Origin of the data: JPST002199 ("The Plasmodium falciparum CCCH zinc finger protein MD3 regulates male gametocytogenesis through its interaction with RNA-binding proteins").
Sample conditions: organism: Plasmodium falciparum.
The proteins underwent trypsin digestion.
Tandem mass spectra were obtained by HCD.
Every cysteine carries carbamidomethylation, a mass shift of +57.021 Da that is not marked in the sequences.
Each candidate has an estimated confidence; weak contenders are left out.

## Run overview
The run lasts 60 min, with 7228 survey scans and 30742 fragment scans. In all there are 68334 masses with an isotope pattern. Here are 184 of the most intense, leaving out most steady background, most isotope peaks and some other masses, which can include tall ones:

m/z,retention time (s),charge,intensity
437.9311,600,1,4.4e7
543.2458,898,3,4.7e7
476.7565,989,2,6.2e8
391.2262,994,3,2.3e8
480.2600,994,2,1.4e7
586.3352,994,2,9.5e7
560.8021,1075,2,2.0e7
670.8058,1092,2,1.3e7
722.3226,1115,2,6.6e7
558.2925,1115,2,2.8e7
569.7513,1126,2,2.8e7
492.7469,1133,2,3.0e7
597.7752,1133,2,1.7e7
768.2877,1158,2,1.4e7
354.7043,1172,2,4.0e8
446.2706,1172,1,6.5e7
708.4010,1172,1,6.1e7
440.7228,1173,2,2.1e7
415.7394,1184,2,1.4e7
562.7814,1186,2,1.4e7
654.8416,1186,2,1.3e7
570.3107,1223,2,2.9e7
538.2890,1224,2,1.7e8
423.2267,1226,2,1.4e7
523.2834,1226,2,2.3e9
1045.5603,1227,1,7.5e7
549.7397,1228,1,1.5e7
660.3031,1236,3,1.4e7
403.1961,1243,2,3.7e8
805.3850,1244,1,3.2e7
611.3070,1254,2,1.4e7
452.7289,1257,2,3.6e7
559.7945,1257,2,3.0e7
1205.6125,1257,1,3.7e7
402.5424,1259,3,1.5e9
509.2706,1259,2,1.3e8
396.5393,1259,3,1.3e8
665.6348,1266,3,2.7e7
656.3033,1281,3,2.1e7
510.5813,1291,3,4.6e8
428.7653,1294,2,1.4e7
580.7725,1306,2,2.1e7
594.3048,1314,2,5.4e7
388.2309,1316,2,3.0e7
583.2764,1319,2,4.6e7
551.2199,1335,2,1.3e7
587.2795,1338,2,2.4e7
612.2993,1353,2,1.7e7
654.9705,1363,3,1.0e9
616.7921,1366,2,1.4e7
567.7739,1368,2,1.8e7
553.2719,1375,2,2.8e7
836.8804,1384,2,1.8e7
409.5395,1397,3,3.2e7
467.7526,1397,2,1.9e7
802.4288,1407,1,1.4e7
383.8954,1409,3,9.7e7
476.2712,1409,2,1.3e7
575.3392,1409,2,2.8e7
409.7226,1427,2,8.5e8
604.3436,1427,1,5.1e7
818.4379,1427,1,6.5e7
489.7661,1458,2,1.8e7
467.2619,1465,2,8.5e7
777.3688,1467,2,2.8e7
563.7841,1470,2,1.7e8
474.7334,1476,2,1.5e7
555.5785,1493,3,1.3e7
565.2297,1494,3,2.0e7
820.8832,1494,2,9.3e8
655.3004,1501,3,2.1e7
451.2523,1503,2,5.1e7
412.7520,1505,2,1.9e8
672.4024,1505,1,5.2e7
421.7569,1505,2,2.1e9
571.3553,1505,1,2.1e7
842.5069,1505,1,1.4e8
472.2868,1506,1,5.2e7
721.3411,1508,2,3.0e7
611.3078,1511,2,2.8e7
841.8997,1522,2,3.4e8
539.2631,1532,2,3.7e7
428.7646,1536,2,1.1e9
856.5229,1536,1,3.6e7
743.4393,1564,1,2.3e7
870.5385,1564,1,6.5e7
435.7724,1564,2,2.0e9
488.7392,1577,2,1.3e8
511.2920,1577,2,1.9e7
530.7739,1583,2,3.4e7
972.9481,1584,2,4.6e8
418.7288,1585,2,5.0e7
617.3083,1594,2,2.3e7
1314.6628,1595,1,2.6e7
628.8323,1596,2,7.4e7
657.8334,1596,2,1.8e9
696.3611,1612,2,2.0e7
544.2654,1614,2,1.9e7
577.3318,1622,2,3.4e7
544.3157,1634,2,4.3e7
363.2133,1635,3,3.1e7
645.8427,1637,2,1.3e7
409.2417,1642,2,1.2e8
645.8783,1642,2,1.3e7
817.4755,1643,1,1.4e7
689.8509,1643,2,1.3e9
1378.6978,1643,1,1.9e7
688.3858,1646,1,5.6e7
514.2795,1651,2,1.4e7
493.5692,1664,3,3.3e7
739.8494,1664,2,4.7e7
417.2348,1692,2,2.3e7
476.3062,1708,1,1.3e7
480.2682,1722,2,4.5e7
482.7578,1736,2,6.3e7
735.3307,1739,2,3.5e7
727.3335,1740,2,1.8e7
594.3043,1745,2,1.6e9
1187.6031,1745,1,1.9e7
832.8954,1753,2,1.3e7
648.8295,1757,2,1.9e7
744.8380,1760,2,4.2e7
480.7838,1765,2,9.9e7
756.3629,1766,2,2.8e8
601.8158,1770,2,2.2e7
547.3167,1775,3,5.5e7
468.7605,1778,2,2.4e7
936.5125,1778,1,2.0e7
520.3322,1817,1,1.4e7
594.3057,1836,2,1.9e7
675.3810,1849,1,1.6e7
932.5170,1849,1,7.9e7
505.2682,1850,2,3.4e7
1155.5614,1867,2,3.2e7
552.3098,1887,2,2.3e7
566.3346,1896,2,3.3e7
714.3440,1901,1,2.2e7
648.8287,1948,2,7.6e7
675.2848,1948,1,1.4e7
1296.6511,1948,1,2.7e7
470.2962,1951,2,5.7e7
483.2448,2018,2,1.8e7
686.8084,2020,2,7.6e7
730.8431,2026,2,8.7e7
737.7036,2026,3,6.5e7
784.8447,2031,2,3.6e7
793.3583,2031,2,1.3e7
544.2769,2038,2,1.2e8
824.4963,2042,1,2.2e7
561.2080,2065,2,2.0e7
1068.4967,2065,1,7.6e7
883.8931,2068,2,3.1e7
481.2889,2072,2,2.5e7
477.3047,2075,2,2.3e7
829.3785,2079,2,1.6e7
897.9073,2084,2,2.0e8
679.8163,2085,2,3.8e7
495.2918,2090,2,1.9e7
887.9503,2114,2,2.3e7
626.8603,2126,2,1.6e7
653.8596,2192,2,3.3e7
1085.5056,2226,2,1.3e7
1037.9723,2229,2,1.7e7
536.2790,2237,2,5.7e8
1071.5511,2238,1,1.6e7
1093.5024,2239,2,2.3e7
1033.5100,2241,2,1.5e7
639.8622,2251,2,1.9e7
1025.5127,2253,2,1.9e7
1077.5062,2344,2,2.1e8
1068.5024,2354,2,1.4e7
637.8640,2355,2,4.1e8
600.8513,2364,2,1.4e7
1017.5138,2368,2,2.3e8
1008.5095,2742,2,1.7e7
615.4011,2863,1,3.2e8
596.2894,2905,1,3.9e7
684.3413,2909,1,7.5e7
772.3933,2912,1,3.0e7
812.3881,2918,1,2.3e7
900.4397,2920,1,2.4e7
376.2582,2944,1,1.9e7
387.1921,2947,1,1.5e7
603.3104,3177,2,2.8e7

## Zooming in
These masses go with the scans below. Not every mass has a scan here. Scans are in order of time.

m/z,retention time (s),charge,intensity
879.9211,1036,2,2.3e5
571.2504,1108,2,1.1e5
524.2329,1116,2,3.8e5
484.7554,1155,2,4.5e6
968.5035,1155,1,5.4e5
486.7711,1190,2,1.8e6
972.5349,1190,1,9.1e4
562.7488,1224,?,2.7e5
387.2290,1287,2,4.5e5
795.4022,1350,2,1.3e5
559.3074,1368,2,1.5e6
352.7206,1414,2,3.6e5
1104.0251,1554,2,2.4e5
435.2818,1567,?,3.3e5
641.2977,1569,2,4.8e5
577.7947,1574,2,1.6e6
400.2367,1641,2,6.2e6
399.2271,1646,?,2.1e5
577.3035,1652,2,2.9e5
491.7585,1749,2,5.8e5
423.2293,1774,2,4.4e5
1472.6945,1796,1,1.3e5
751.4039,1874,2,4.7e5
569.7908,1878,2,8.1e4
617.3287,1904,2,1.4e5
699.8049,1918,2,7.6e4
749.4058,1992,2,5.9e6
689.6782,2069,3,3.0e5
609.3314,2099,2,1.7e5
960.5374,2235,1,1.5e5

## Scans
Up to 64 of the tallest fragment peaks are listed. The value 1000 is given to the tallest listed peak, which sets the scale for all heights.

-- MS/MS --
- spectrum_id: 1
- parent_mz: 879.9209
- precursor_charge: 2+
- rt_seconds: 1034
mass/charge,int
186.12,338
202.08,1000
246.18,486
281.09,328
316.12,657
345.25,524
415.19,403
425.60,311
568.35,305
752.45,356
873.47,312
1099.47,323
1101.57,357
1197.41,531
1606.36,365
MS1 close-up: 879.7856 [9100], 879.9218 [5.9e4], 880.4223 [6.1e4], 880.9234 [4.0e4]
Possible sequences:
1) SNNVENNNNNNSVVVK - 0.90
Fragment matches: 202.08: b2 | 246.18: y2 | 316.12: b3 | 345.25: y3 | 415.19: b4 | 873.47: y8 | 1101.57: y10

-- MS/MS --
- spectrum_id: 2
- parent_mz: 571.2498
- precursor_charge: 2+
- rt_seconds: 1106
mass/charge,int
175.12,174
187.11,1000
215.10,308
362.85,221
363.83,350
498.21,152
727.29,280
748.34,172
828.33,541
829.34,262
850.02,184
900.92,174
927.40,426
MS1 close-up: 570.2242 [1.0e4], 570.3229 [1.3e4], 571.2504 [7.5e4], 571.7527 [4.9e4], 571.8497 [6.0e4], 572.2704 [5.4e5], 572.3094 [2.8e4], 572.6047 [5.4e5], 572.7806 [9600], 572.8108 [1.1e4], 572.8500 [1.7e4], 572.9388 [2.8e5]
Possible sequences:
1) DVVTNDCYR - 0.99
Fragment matches: 175.12: y1 | 187.11: a2 | 215.10: b2 | 498.21: y3 | 727.29: y5 | 828.33: y6 | 927.40: y7

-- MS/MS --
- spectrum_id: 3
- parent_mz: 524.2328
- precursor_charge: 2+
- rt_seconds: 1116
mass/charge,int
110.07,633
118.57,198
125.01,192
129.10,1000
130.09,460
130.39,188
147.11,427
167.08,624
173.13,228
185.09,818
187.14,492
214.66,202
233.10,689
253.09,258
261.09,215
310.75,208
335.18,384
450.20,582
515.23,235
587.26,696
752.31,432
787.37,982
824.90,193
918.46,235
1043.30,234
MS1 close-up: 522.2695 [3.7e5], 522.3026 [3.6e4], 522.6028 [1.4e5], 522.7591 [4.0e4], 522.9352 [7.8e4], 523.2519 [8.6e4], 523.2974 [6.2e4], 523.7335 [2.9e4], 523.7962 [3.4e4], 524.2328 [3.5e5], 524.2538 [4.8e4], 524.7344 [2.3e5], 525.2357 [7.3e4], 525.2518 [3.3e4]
Possible sequences:
1) EMSIHDGMK - 0.99
Fragment matches: 110.07: imm H | 129.10: y1-H2O | 130.09: y1-NH3 | 147.11: y1 | 233.10: a2 | 253.09: internal HD | 261.09: b2 | 335.18: y3 | 450.20: y4 | 515.23: precursor-H2O^2 | 587.26: y5 | 752.31: b7-H2O | 787.37: y7

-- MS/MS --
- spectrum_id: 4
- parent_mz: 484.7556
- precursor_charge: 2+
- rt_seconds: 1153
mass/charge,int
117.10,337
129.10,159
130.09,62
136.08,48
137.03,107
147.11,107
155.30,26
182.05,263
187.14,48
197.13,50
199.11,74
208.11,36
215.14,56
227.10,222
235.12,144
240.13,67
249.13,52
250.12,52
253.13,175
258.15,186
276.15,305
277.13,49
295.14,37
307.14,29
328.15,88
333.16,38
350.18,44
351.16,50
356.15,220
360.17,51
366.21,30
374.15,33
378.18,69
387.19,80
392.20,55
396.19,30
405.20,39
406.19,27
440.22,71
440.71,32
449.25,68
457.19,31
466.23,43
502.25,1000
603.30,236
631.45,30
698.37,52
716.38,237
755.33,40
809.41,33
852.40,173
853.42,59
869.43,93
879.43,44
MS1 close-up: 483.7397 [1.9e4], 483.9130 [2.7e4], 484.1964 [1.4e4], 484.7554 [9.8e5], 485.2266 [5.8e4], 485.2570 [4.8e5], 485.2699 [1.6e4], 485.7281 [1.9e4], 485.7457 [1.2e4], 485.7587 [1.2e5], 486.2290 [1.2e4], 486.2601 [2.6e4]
Possible sequences:
1) VH[+15.9949]LTPEEK - 0.90
Fragment matches: 129.10: y1-H2O | 130.09: y1-NH3 | 147.11: y1 | 187.14: internal LT-CO | 197.13: internal LT-H2O | 199.11: internal TP | 215.14: internal LT | 227.10: internal PE | 235.12: b2-H2O | 253.13: b2 | 258.15: y2-H2O | 276.15: y2 | 328.15: internal TPE | 350.18: y6-NH3^2 | 356.15: internal PEE | 366.21: b3 | 387.19: y3-H2O | 405.20: y3 | 449.25: b4-H2O | 502.25: y4 | 603.30: y5 | 698.37: y6-H2O | 716.38: y6 | 852.40: y7-NH3 | 869.43: y7

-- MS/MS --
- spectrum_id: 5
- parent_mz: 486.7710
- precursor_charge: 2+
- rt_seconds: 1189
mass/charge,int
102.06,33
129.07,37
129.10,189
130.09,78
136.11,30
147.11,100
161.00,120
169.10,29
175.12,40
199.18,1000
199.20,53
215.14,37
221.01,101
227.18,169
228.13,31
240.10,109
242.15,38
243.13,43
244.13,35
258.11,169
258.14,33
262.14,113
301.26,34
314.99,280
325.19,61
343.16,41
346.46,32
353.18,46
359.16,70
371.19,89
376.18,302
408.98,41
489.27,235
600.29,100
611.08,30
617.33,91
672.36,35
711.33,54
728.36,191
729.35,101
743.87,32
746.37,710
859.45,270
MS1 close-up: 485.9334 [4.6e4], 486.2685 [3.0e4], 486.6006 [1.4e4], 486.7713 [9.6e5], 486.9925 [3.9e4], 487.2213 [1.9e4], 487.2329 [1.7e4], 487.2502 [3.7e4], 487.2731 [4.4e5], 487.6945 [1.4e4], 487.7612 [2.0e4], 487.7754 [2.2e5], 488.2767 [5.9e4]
Possible sequences:
1) IIEQINDK - 0.99
Fragment matches: 102.06: imm E | 129.10: y1-H2O | 130.09: y1-NH3 | 147.11: y1 | 199.18: a2 | 215.14: internal IE-CO | 227.18: b2 | 228.13: internal IN | 240.10: internal EQ-H2O | 242.15: internal QI | 243.13: internal IE | 244.13: y2-H2O | 258.11: internal EQ | 262.14: y2 | 343.16: internal IND | 353.18: internal IEQ-H2O | 359.16: y3-NH3 | 371.19: internal IEQ | 376.18: y3 | 489.27: y4 | 600.29: y5-NH3 | 617.33: y5 | 728.36: y6-H2O | 746.37: y6 | 859.45: y7

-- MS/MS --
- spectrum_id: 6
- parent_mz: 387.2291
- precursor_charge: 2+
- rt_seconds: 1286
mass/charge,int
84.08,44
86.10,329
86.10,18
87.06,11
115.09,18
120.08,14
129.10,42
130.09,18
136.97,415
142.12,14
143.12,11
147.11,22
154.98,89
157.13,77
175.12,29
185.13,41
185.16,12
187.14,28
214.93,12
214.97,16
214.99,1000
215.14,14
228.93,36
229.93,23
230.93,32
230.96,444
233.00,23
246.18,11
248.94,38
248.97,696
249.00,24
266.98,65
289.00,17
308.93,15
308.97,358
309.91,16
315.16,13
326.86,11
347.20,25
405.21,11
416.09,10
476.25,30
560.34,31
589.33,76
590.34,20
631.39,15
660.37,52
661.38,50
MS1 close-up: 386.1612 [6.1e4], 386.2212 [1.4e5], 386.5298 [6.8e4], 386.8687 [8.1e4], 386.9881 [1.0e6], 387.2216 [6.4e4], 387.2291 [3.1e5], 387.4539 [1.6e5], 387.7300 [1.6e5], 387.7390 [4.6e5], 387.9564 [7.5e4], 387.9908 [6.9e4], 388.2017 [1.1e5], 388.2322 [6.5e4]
Possible sequences:
1) LALEATR - 0.70
Fragment matches: 86.10: imm L/I | 157.13: a2 | 175.12: y1 | 185.13: b2 | 347.20: y3 | 476.25: y4 | 589.33: y5 | 660.37: y6

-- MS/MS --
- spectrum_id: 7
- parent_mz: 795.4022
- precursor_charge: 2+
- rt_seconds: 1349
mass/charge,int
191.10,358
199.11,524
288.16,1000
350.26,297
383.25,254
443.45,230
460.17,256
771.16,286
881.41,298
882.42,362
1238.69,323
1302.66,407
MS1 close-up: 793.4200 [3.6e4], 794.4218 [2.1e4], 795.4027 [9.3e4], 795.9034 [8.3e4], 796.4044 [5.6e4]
Possible sequences:
1) GGKPEPPAM[+15.9949]PQPVPTA - 0.60
Fragment matches: 191.10: y2 | 199.11: internal PT | 288.16: y3 | 881.41: b9 | 1302.66: b13

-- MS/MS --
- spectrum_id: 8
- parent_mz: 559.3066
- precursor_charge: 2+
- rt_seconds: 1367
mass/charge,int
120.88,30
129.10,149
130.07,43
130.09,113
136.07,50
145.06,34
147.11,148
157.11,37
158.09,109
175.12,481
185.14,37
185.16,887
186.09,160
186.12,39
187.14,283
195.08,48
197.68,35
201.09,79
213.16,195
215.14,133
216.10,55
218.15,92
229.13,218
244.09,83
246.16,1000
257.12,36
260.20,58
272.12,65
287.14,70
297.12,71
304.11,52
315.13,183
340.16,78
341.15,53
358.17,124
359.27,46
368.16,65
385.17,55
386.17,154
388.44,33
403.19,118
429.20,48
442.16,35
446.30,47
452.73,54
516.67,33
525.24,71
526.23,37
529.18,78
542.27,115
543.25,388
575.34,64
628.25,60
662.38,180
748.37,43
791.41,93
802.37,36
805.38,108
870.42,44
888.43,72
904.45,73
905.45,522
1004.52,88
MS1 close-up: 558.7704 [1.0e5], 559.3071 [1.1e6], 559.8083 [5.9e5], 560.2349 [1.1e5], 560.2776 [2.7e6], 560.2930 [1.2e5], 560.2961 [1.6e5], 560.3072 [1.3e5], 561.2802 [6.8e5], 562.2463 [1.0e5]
Possible sequences:
1) LVNESESVIK - 0.99
Fragment matches: 129.10: y1-H2O | 130.09: y1-NH3 | 147.11: y1 | 185.16: a2 | 213.16: b2 | 260.20: y2 | 304.11: internal SES | 359.27: y3 | 446.30: y4 | 575.34: y5 | 662.38: y6 | 791.41: y7 | 888.43: y8-NH3 | 905.45: y8 | 1004.52: y9

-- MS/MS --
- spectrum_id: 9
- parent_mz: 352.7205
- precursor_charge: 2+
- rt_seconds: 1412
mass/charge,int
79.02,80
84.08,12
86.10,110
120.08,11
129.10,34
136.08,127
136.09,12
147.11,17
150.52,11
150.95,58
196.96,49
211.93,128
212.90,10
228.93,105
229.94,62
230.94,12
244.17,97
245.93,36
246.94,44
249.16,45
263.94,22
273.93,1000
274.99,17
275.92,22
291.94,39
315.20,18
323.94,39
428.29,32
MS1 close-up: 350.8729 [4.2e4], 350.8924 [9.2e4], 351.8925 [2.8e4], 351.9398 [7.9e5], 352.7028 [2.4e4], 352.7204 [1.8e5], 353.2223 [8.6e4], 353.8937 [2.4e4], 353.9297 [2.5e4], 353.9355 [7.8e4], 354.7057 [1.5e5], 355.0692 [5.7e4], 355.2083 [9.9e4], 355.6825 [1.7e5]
Possible sequences: unassigned

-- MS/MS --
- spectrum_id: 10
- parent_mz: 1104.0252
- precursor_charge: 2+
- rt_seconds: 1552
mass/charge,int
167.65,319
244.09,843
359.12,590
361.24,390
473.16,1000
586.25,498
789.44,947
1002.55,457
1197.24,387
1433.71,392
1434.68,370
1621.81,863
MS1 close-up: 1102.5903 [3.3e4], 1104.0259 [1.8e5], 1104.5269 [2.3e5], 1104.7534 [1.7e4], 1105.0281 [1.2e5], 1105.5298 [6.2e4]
Possible sequences:
1) NEDNISTSDTQNVSNNIITK - 0.90
Fragment matches: 244.09: b2 | 359.12: b3 | 361.24: y3 | 473.16: b4 | 586.25: b5 | 789.44: y7 | 1002.55: y9 | 1433.71: y13 | 1621.81: y15

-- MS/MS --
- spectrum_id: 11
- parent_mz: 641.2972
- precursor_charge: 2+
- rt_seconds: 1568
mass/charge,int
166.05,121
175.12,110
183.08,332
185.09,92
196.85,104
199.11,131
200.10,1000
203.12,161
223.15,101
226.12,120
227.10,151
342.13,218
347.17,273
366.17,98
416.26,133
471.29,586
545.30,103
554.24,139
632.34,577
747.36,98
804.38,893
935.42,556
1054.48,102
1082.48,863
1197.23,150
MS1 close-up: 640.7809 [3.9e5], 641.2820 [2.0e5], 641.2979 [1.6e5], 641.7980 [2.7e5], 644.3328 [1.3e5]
Possible sequences:
1) AQFMGDSELAGR - 0.99
Fragment matches: 175.12: y1 | 183.08: b2-NH3 | 200.10: b2 | 347.17: b3 | 416.26: y4 | 545.30: y5 | 632.34: y6 | 747.36: y7 | 804.38: y8 | 935.42: y9 | 1082.48: y10

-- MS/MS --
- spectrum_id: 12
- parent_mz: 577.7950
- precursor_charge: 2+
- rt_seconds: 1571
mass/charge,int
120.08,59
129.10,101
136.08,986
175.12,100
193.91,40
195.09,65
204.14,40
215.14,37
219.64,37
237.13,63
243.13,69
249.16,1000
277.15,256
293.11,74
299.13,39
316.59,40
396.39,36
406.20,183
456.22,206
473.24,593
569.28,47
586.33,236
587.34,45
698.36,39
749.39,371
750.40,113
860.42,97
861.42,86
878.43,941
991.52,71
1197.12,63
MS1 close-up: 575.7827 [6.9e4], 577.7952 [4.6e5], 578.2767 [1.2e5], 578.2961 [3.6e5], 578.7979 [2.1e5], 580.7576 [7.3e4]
Possible sequences:
1) YIEYIPNSR - 0.98
Fragment matches: 136.08: imm Y | 175.12: y1 | 215.14: internal IE-CO | 237.13: y4^2 | 243.13: internal IE | 249.16: a2 | 277.15: b2 | 293.11: internal EY | 299.13: internal PNS | 406.20: b3 | 456.22: y4-NH3 | 473.24: y4 | 569.28: precursor-NH3^2 | 586.33: y5 | 749.39: y6 | 860.42: y7-H2O | 878.43: y7 | 991.52: y8

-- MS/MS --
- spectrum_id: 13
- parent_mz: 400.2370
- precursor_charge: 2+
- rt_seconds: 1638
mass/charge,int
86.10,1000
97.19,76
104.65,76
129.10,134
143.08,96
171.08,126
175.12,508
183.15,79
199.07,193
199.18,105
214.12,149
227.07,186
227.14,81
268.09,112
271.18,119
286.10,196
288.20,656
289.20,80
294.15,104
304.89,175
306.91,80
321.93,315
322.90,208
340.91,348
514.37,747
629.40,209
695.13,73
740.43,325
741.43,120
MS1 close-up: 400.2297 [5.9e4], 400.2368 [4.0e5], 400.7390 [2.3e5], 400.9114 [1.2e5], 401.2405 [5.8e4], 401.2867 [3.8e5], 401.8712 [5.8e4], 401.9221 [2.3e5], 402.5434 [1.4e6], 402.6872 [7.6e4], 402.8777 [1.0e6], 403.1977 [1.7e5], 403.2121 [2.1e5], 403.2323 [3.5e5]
Possible sequences:
1) [-17.0265]-QSSILLR - 0.50
2) [-17.0265]-QSSLLIR - 0.50
Fragment matches (first sequence): 86.10: imm L/I | 171.08: a2 | 175.12: y1 | 199.07: b2 | 268.09: b3-H2O | 271.18: y2-NH3 | 286.10: b3 | 288.20: y2 | 514.37: y4

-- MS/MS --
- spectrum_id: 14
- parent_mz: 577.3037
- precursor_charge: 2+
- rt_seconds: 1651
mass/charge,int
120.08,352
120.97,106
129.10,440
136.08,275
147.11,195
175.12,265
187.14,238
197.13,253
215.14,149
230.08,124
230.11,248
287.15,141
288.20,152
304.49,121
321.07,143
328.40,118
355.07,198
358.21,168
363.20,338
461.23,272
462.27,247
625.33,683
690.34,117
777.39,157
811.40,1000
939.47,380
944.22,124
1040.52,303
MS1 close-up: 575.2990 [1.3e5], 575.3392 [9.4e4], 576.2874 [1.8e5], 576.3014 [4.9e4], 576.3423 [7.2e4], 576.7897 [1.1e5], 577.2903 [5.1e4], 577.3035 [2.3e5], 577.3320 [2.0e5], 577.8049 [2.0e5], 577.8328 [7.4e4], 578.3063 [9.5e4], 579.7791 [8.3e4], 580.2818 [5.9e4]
Possible sequences:
1) ITQWYVSTR - 0.99
Fragment matches: 136.08: imm Y | 175.12: y1 | 187.14: a2 | 197.13: b2-H2O | 215.14: b2 | 230.11: internal TQ | 363.20: y3 | 461.23: y7-H2O^2 | 462.27: y4 | 625.33: y5 | 811.40: y6 | 939.47: y7 | 1040.52: y8

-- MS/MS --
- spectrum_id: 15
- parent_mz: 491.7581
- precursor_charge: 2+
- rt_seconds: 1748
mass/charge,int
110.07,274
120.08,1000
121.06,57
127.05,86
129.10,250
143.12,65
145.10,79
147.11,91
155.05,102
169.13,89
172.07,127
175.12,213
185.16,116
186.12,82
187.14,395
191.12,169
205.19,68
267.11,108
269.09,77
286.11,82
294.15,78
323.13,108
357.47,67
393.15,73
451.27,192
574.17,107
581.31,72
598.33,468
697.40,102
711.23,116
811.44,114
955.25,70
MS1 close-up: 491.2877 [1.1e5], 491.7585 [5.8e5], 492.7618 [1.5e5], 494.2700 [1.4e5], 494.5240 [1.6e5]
Possible sequences:
1) GNNVFYIR - 0.99
Fragment matches: 120.08: imm F | 155.05: b2-NH3 | 172.07: b2 | 175.12: y1 | 269.09: b3-NH3 | 286.11: b3 | 451.27: y3 | 581.31: y4-NH3 | 598.33: y4 | 697.40: y5 | 811.44: y6

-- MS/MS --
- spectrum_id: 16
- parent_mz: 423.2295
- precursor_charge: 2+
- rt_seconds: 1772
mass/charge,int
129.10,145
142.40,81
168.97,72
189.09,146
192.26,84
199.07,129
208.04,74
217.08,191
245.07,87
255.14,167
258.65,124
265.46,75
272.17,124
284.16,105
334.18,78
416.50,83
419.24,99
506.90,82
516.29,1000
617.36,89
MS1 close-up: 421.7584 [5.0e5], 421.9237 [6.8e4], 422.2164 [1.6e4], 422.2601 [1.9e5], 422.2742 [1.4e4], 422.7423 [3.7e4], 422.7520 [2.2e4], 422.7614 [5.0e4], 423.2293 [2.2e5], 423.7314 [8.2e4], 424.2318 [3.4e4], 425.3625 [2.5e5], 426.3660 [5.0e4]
Possible sequences:
1) ESLPFPR - 0.75
Fragment matches: 189.09: a2 | 199.07: b2-H2O | 217.08: b2 | 255.14: y2-NH3 | 258.65: y4^2 | 272.17: y2 | 419.24: y3 | 516.29: y4

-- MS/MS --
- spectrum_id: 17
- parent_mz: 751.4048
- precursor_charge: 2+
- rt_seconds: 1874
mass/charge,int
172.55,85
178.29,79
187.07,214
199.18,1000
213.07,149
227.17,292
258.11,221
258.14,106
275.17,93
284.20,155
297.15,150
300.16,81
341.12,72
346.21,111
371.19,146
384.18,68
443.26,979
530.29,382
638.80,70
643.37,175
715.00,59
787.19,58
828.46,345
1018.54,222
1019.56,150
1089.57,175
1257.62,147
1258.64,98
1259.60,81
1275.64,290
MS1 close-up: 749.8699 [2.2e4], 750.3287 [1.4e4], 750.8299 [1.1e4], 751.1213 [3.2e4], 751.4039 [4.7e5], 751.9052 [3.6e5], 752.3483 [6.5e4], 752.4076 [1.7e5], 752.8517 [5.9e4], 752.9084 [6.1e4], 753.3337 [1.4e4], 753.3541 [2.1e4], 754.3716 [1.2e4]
Possible sequences:
1) LIGEAW[+3.9949]GQLSPAQK - 0.90
Fragment matches: 187.07: internal GE | 199.18: a2 | 227.17: b2 | 258.11: internal GEA | 258.14: y2-NH3 | 275.17: y2 | 284.20: b3 | 297.15: internal PAQ | 300.16: internal IGE | 346.21: y3 | 371.19: internal IGEA | 443.26: y4 | 530.29: y5 | 643.37: y6 | 828.46: y8 | 1018.54: y9 | 1089.57: y10 | 1257.62: y12-H2O | 1275.64: y12

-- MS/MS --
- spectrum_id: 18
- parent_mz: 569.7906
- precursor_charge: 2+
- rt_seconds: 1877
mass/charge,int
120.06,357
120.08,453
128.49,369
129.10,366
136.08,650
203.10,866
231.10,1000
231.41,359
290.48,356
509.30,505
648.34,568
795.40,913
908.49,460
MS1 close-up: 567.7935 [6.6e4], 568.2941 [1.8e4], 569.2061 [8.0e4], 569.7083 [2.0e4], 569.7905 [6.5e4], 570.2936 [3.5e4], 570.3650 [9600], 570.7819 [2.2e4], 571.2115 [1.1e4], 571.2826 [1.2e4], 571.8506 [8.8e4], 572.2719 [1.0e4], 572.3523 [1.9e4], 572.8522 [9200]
Possible sequences:
1) TELFGISESR - 0.90
Fragment matches: 120.08: imm F | 203.10: a2 | 231.10: b2 | 648.34: y6 | 795.40: y7 | 908.49: y8

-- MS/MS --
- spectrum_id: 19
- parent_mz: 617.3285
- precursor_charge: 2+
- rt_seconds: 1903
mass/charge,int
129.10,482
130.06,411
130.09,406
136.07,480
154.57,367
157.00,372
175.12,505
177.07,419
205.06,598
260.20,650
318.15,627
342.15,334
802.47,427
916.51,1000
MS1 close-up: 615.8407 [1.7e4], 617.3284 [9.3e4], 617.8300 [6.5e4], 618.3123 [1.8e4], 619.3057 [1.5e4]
Possible sequences:
1) M[+15.9949]GINVNTLDLK - 0.90
Fragment matches: 129.10: y1-H2O | 130.09: y1-NH3 | 177.07: a2 | 205.06: b2 | 260.20: y2 | 318.15: b3 | 802.47: y7 | 916.51: y8

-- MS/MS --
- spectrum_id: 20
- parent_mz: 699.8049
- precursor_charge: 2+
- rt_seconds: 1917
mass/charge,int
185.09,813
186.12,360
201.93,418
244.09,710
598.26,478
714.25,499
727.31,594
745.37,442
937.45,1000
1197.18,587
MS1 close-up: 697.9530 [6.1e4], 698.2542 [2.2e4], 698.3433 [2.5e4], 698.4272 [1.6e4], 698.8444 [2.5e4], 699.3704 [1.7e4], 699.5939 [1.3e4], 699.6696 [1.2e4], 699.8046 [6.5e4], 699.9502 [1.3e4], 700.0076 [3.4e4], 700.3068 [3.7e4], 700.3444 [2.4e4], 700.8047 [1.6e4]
Possible sequences:
1) ENMSPIEYMER - 0.90
Fragment matches: 185.09: internal SP | 244.09: b2 | 598.26: y4 | 727.31: y5 | 937.45: y7

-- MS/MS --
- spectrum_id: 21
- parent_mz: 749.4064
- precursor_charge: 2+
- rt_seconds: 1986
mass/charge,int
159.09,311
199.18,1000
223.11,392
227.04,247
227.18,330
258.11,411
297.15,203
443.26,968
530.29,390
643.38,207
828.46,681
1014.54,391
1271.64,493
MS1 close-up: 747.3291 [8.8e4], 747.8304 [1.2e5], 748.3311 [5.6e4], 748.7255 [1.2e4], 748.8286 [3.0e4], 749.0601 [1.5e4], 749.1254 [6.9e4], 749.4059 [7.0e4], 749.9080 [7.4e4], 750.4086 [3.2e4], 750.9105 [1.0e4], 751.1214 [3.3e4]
Relative to scan 17, the neutral mass is about 4.00 Da lighter. Shared peaks include that scan's b2, y4, y5, y6 and y8. Moved by the same mass: that scan's y9 to 1014.54, y12 to 1271.64.
Possible sequences:
1) LIGEAWGQLSPAQK - 0.90
Fragment matches: 159.09: imm W | 199.18: a2 | 227.18: b2 | 258.11: internal GEA | 297.15: internal PAQ | 443.26: y4 | 530.29: y5 | 643.38: y6 | 828.46: y8 | 1014.54: y9 | 1271.64: y12

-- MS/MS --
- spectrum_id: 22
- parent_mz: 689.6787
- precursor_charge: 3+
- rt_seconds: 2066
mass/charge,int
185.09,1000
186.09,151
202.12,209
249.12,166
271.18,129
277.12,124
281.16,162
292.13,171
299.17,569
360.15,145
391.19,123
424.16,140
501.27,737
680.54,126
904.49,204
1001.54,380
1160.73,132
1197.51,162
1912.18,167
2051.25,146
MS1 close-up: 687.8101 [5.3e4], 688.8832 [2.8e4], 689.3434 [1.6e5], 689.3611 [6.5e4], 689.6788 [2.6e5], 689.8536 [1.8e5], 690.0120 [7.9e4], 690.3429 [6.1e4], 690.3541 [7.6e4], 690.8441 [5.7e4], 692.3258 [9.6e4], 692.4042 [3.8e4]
Possible sequences: unassigned

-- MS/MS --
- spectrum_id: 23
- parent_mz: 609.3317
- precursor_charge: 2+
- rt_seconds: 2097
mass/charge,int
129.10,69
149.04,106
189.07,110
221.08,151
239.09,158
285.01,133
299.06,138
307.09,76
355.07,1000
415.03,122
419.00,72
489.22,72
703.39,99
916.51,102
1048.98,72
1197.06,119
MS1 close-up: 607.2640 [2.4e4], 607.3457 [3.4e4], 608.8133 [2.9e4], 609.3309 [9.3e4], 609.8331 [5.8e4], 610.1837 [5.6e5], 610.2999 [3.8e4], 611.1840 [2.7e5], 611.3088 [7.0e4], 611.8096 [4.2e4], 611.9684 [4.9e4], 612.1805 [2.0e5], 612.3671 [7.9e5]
Possible sequences:
1) MGINVNTLDLK - 0.90
Fragment matches: 129.10: y1-H2O | 189.07: b2 | 703.39: y6 | 916.51: y8

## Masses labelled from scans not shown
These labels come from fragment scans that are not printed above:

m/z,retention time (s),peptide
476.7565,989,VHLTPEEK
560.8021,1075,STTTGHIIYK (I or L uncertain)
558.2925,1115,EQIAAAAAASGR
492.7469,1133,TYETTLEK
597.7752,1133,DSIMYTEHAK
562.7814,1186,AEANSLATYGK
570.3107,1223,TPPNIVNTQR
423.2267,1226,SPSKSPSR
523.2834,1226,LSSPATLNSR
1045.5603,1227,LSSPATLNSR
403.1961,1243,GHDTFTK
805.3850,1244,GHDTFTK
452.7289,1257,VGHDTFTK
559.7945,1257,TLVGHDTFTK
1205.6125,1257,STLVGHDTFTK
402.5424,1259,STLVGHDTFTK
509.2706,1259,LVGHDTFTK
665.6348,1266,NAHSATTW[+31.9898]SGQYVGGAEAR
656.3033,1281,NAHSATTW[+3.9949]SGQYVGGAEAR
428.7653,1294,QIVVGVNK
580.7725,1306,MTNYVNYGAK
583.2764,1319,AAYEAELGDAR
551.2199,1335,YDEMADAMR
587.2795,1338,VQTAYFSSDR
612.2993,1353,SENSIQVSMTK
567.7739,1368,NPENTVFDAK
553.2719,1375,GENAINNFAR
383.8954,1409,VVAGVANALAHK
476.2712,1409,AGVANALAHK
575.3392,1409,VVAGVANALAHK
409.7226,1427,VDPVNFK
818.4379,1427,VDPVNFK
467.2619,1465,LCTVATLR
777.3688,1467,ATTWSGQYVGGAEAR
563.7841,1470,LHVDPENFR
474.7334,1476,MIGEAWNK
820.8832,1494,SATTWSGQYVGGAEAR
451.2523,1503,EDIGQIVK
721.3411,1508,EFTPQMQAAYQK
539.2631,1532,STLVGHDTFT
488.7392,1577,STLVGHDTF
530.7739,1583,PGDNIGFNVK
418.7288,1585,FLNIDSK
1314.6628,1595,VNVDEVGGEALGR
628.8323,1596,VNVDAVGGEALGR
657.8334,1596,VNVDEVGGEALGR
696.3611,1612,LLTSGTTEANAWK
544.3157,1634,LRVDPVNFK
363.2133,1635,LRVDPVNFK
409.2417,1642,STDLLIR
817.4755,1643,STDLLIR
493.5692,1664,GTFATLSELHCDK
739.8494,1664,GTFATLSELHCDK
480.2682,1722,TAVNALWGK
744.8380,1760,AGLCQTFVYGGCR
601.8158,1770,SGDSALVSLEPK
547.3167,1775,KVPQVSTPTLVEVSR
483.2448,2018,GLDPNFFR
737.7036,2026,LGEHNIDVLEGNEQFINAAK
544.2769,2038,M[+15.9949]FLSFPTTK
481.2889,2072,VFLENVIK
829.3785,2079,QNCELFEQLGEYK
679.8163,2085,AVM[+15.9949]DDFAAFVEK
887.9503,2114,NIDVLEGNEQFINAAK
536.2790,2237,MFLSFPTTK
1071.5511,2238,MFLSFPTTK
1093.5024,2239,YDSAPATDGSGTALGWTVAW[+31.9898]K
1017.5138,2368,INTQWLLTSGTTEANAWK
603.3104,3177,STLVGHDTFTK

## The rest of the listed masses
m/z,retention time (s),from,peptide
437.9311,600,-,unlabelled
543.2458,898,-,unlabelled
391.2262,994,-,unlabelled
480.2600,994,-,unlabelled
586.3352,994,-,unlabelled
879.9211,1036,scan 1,SNNVENNNNNNSVVVK
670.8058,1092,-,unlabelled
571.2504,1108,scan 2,DVVTNDCYR
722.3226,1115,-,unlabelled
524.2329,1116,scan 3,EMSIHDGMK
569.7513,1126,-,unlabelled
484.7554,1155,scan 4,VH[+15.9949]LTPEEK
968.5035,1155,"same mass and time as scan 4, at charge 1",VH[+15.9949]LTPEEK
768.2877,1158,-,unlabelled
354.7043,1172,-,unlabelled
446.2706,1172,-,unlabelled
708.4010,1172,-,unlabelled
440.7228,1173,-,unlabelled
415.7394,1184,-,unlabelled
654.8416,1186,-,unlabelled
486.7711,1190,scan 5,IIEQINDK
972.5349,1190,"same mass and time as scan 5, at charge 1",IIEQINDK
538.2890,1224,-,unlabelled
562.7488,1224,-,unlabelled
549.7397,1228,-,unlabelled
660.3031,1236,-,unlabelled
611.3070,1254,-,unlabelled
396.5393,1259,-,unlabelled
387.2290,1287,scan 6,LALEATR (uncertain)
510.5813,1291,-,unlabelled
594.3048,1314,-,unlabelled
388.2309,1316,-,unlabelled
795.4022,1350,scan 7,GGKPEPPAM[+15.9949]PQPVPTA (uncertain)
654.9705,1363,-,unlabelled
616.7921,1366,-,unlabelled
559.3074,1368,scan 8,LVNESESVIK
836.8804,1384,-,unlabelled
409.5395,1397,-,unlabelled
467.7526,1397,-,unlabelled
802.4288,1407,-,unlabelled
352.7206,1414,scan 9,unlabelled
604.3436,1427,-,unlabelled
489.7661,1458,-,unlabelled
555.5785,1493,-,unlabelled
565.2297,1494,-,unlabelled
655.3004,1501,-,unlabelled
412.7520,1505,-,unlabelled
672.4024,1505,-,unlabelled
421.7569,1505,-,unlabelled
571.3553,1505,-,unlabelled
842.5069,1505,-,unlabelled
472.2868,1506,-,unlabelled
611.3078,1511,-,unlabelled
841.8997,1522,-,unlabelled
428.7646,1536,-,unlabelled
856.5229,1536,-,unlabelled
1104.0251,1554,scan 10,NEDNISTSDTQNVSNNIITK
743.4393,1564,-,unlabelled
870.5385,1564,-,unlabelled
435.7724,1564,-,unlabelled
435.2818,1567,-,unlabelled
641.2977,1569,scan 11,AQFMGDSELAGR
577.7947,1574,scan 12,YIEYIPNSR
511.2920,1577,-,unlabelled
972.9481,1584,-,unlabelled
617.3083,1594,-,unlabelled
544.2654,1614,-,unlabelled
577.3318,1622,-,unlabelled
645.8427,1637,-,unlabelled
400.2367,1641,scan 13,[-17.0265]-QSSILLR (I or L uncertain)
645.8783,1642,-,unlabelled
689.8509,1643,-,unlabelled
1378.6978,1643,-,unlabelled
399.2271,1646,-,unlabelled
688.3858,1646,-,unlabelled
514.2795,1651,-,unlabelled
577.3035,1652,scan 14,ITQWYVSTR
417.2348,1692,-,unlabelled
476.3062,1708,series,"probably a PEG-type polymer or detergent, one of a series with steps of C2H4O"
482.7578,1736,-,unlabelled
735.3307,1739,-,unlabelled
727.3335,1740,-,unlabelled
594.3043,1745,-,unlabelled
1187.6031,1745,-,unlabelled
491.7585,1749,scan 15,GNNVFYIR
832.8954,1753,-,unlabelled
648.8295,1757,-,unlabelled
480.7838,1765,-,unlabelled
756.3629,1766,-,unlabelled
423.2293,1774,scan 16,ESLPFPR (uncertain)
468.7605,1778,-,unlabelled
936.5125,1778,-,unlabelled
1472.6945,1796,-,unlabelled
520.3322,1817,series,"probably a PEG-type polymer or detergent, one of a series with steps of C2H4O"
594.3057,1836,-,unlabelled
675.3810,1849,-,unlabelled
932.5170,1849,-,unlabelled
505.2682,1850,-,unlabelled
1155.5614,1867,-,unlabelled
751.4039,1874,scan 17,LIGEAW[+3.9949]GQLSPAQK
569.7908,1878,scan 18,TELFGISESR
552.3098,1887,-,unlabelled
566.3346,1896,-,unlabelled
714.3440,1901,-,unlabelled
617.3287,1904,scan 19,M[+15.9949]GINVNTLDLK
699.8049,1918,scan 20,ENMSPIEYMER
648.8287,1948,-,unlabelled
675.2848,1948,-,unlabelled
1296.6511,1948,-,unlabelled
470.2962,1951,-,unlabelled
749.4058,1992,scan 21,LIGEAWGQLSPAQK
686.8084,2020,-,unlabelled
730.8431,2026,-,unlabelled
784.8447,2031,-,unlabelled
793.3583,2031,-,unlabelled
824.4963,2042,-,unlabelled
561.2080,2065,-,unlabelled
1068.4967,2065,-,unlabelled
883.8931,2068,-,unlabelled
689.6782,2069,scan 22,unlabelled
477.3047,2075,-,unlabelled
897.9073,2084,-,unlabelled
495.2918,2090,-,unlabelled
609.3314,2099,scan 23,MGINVNTLDLK
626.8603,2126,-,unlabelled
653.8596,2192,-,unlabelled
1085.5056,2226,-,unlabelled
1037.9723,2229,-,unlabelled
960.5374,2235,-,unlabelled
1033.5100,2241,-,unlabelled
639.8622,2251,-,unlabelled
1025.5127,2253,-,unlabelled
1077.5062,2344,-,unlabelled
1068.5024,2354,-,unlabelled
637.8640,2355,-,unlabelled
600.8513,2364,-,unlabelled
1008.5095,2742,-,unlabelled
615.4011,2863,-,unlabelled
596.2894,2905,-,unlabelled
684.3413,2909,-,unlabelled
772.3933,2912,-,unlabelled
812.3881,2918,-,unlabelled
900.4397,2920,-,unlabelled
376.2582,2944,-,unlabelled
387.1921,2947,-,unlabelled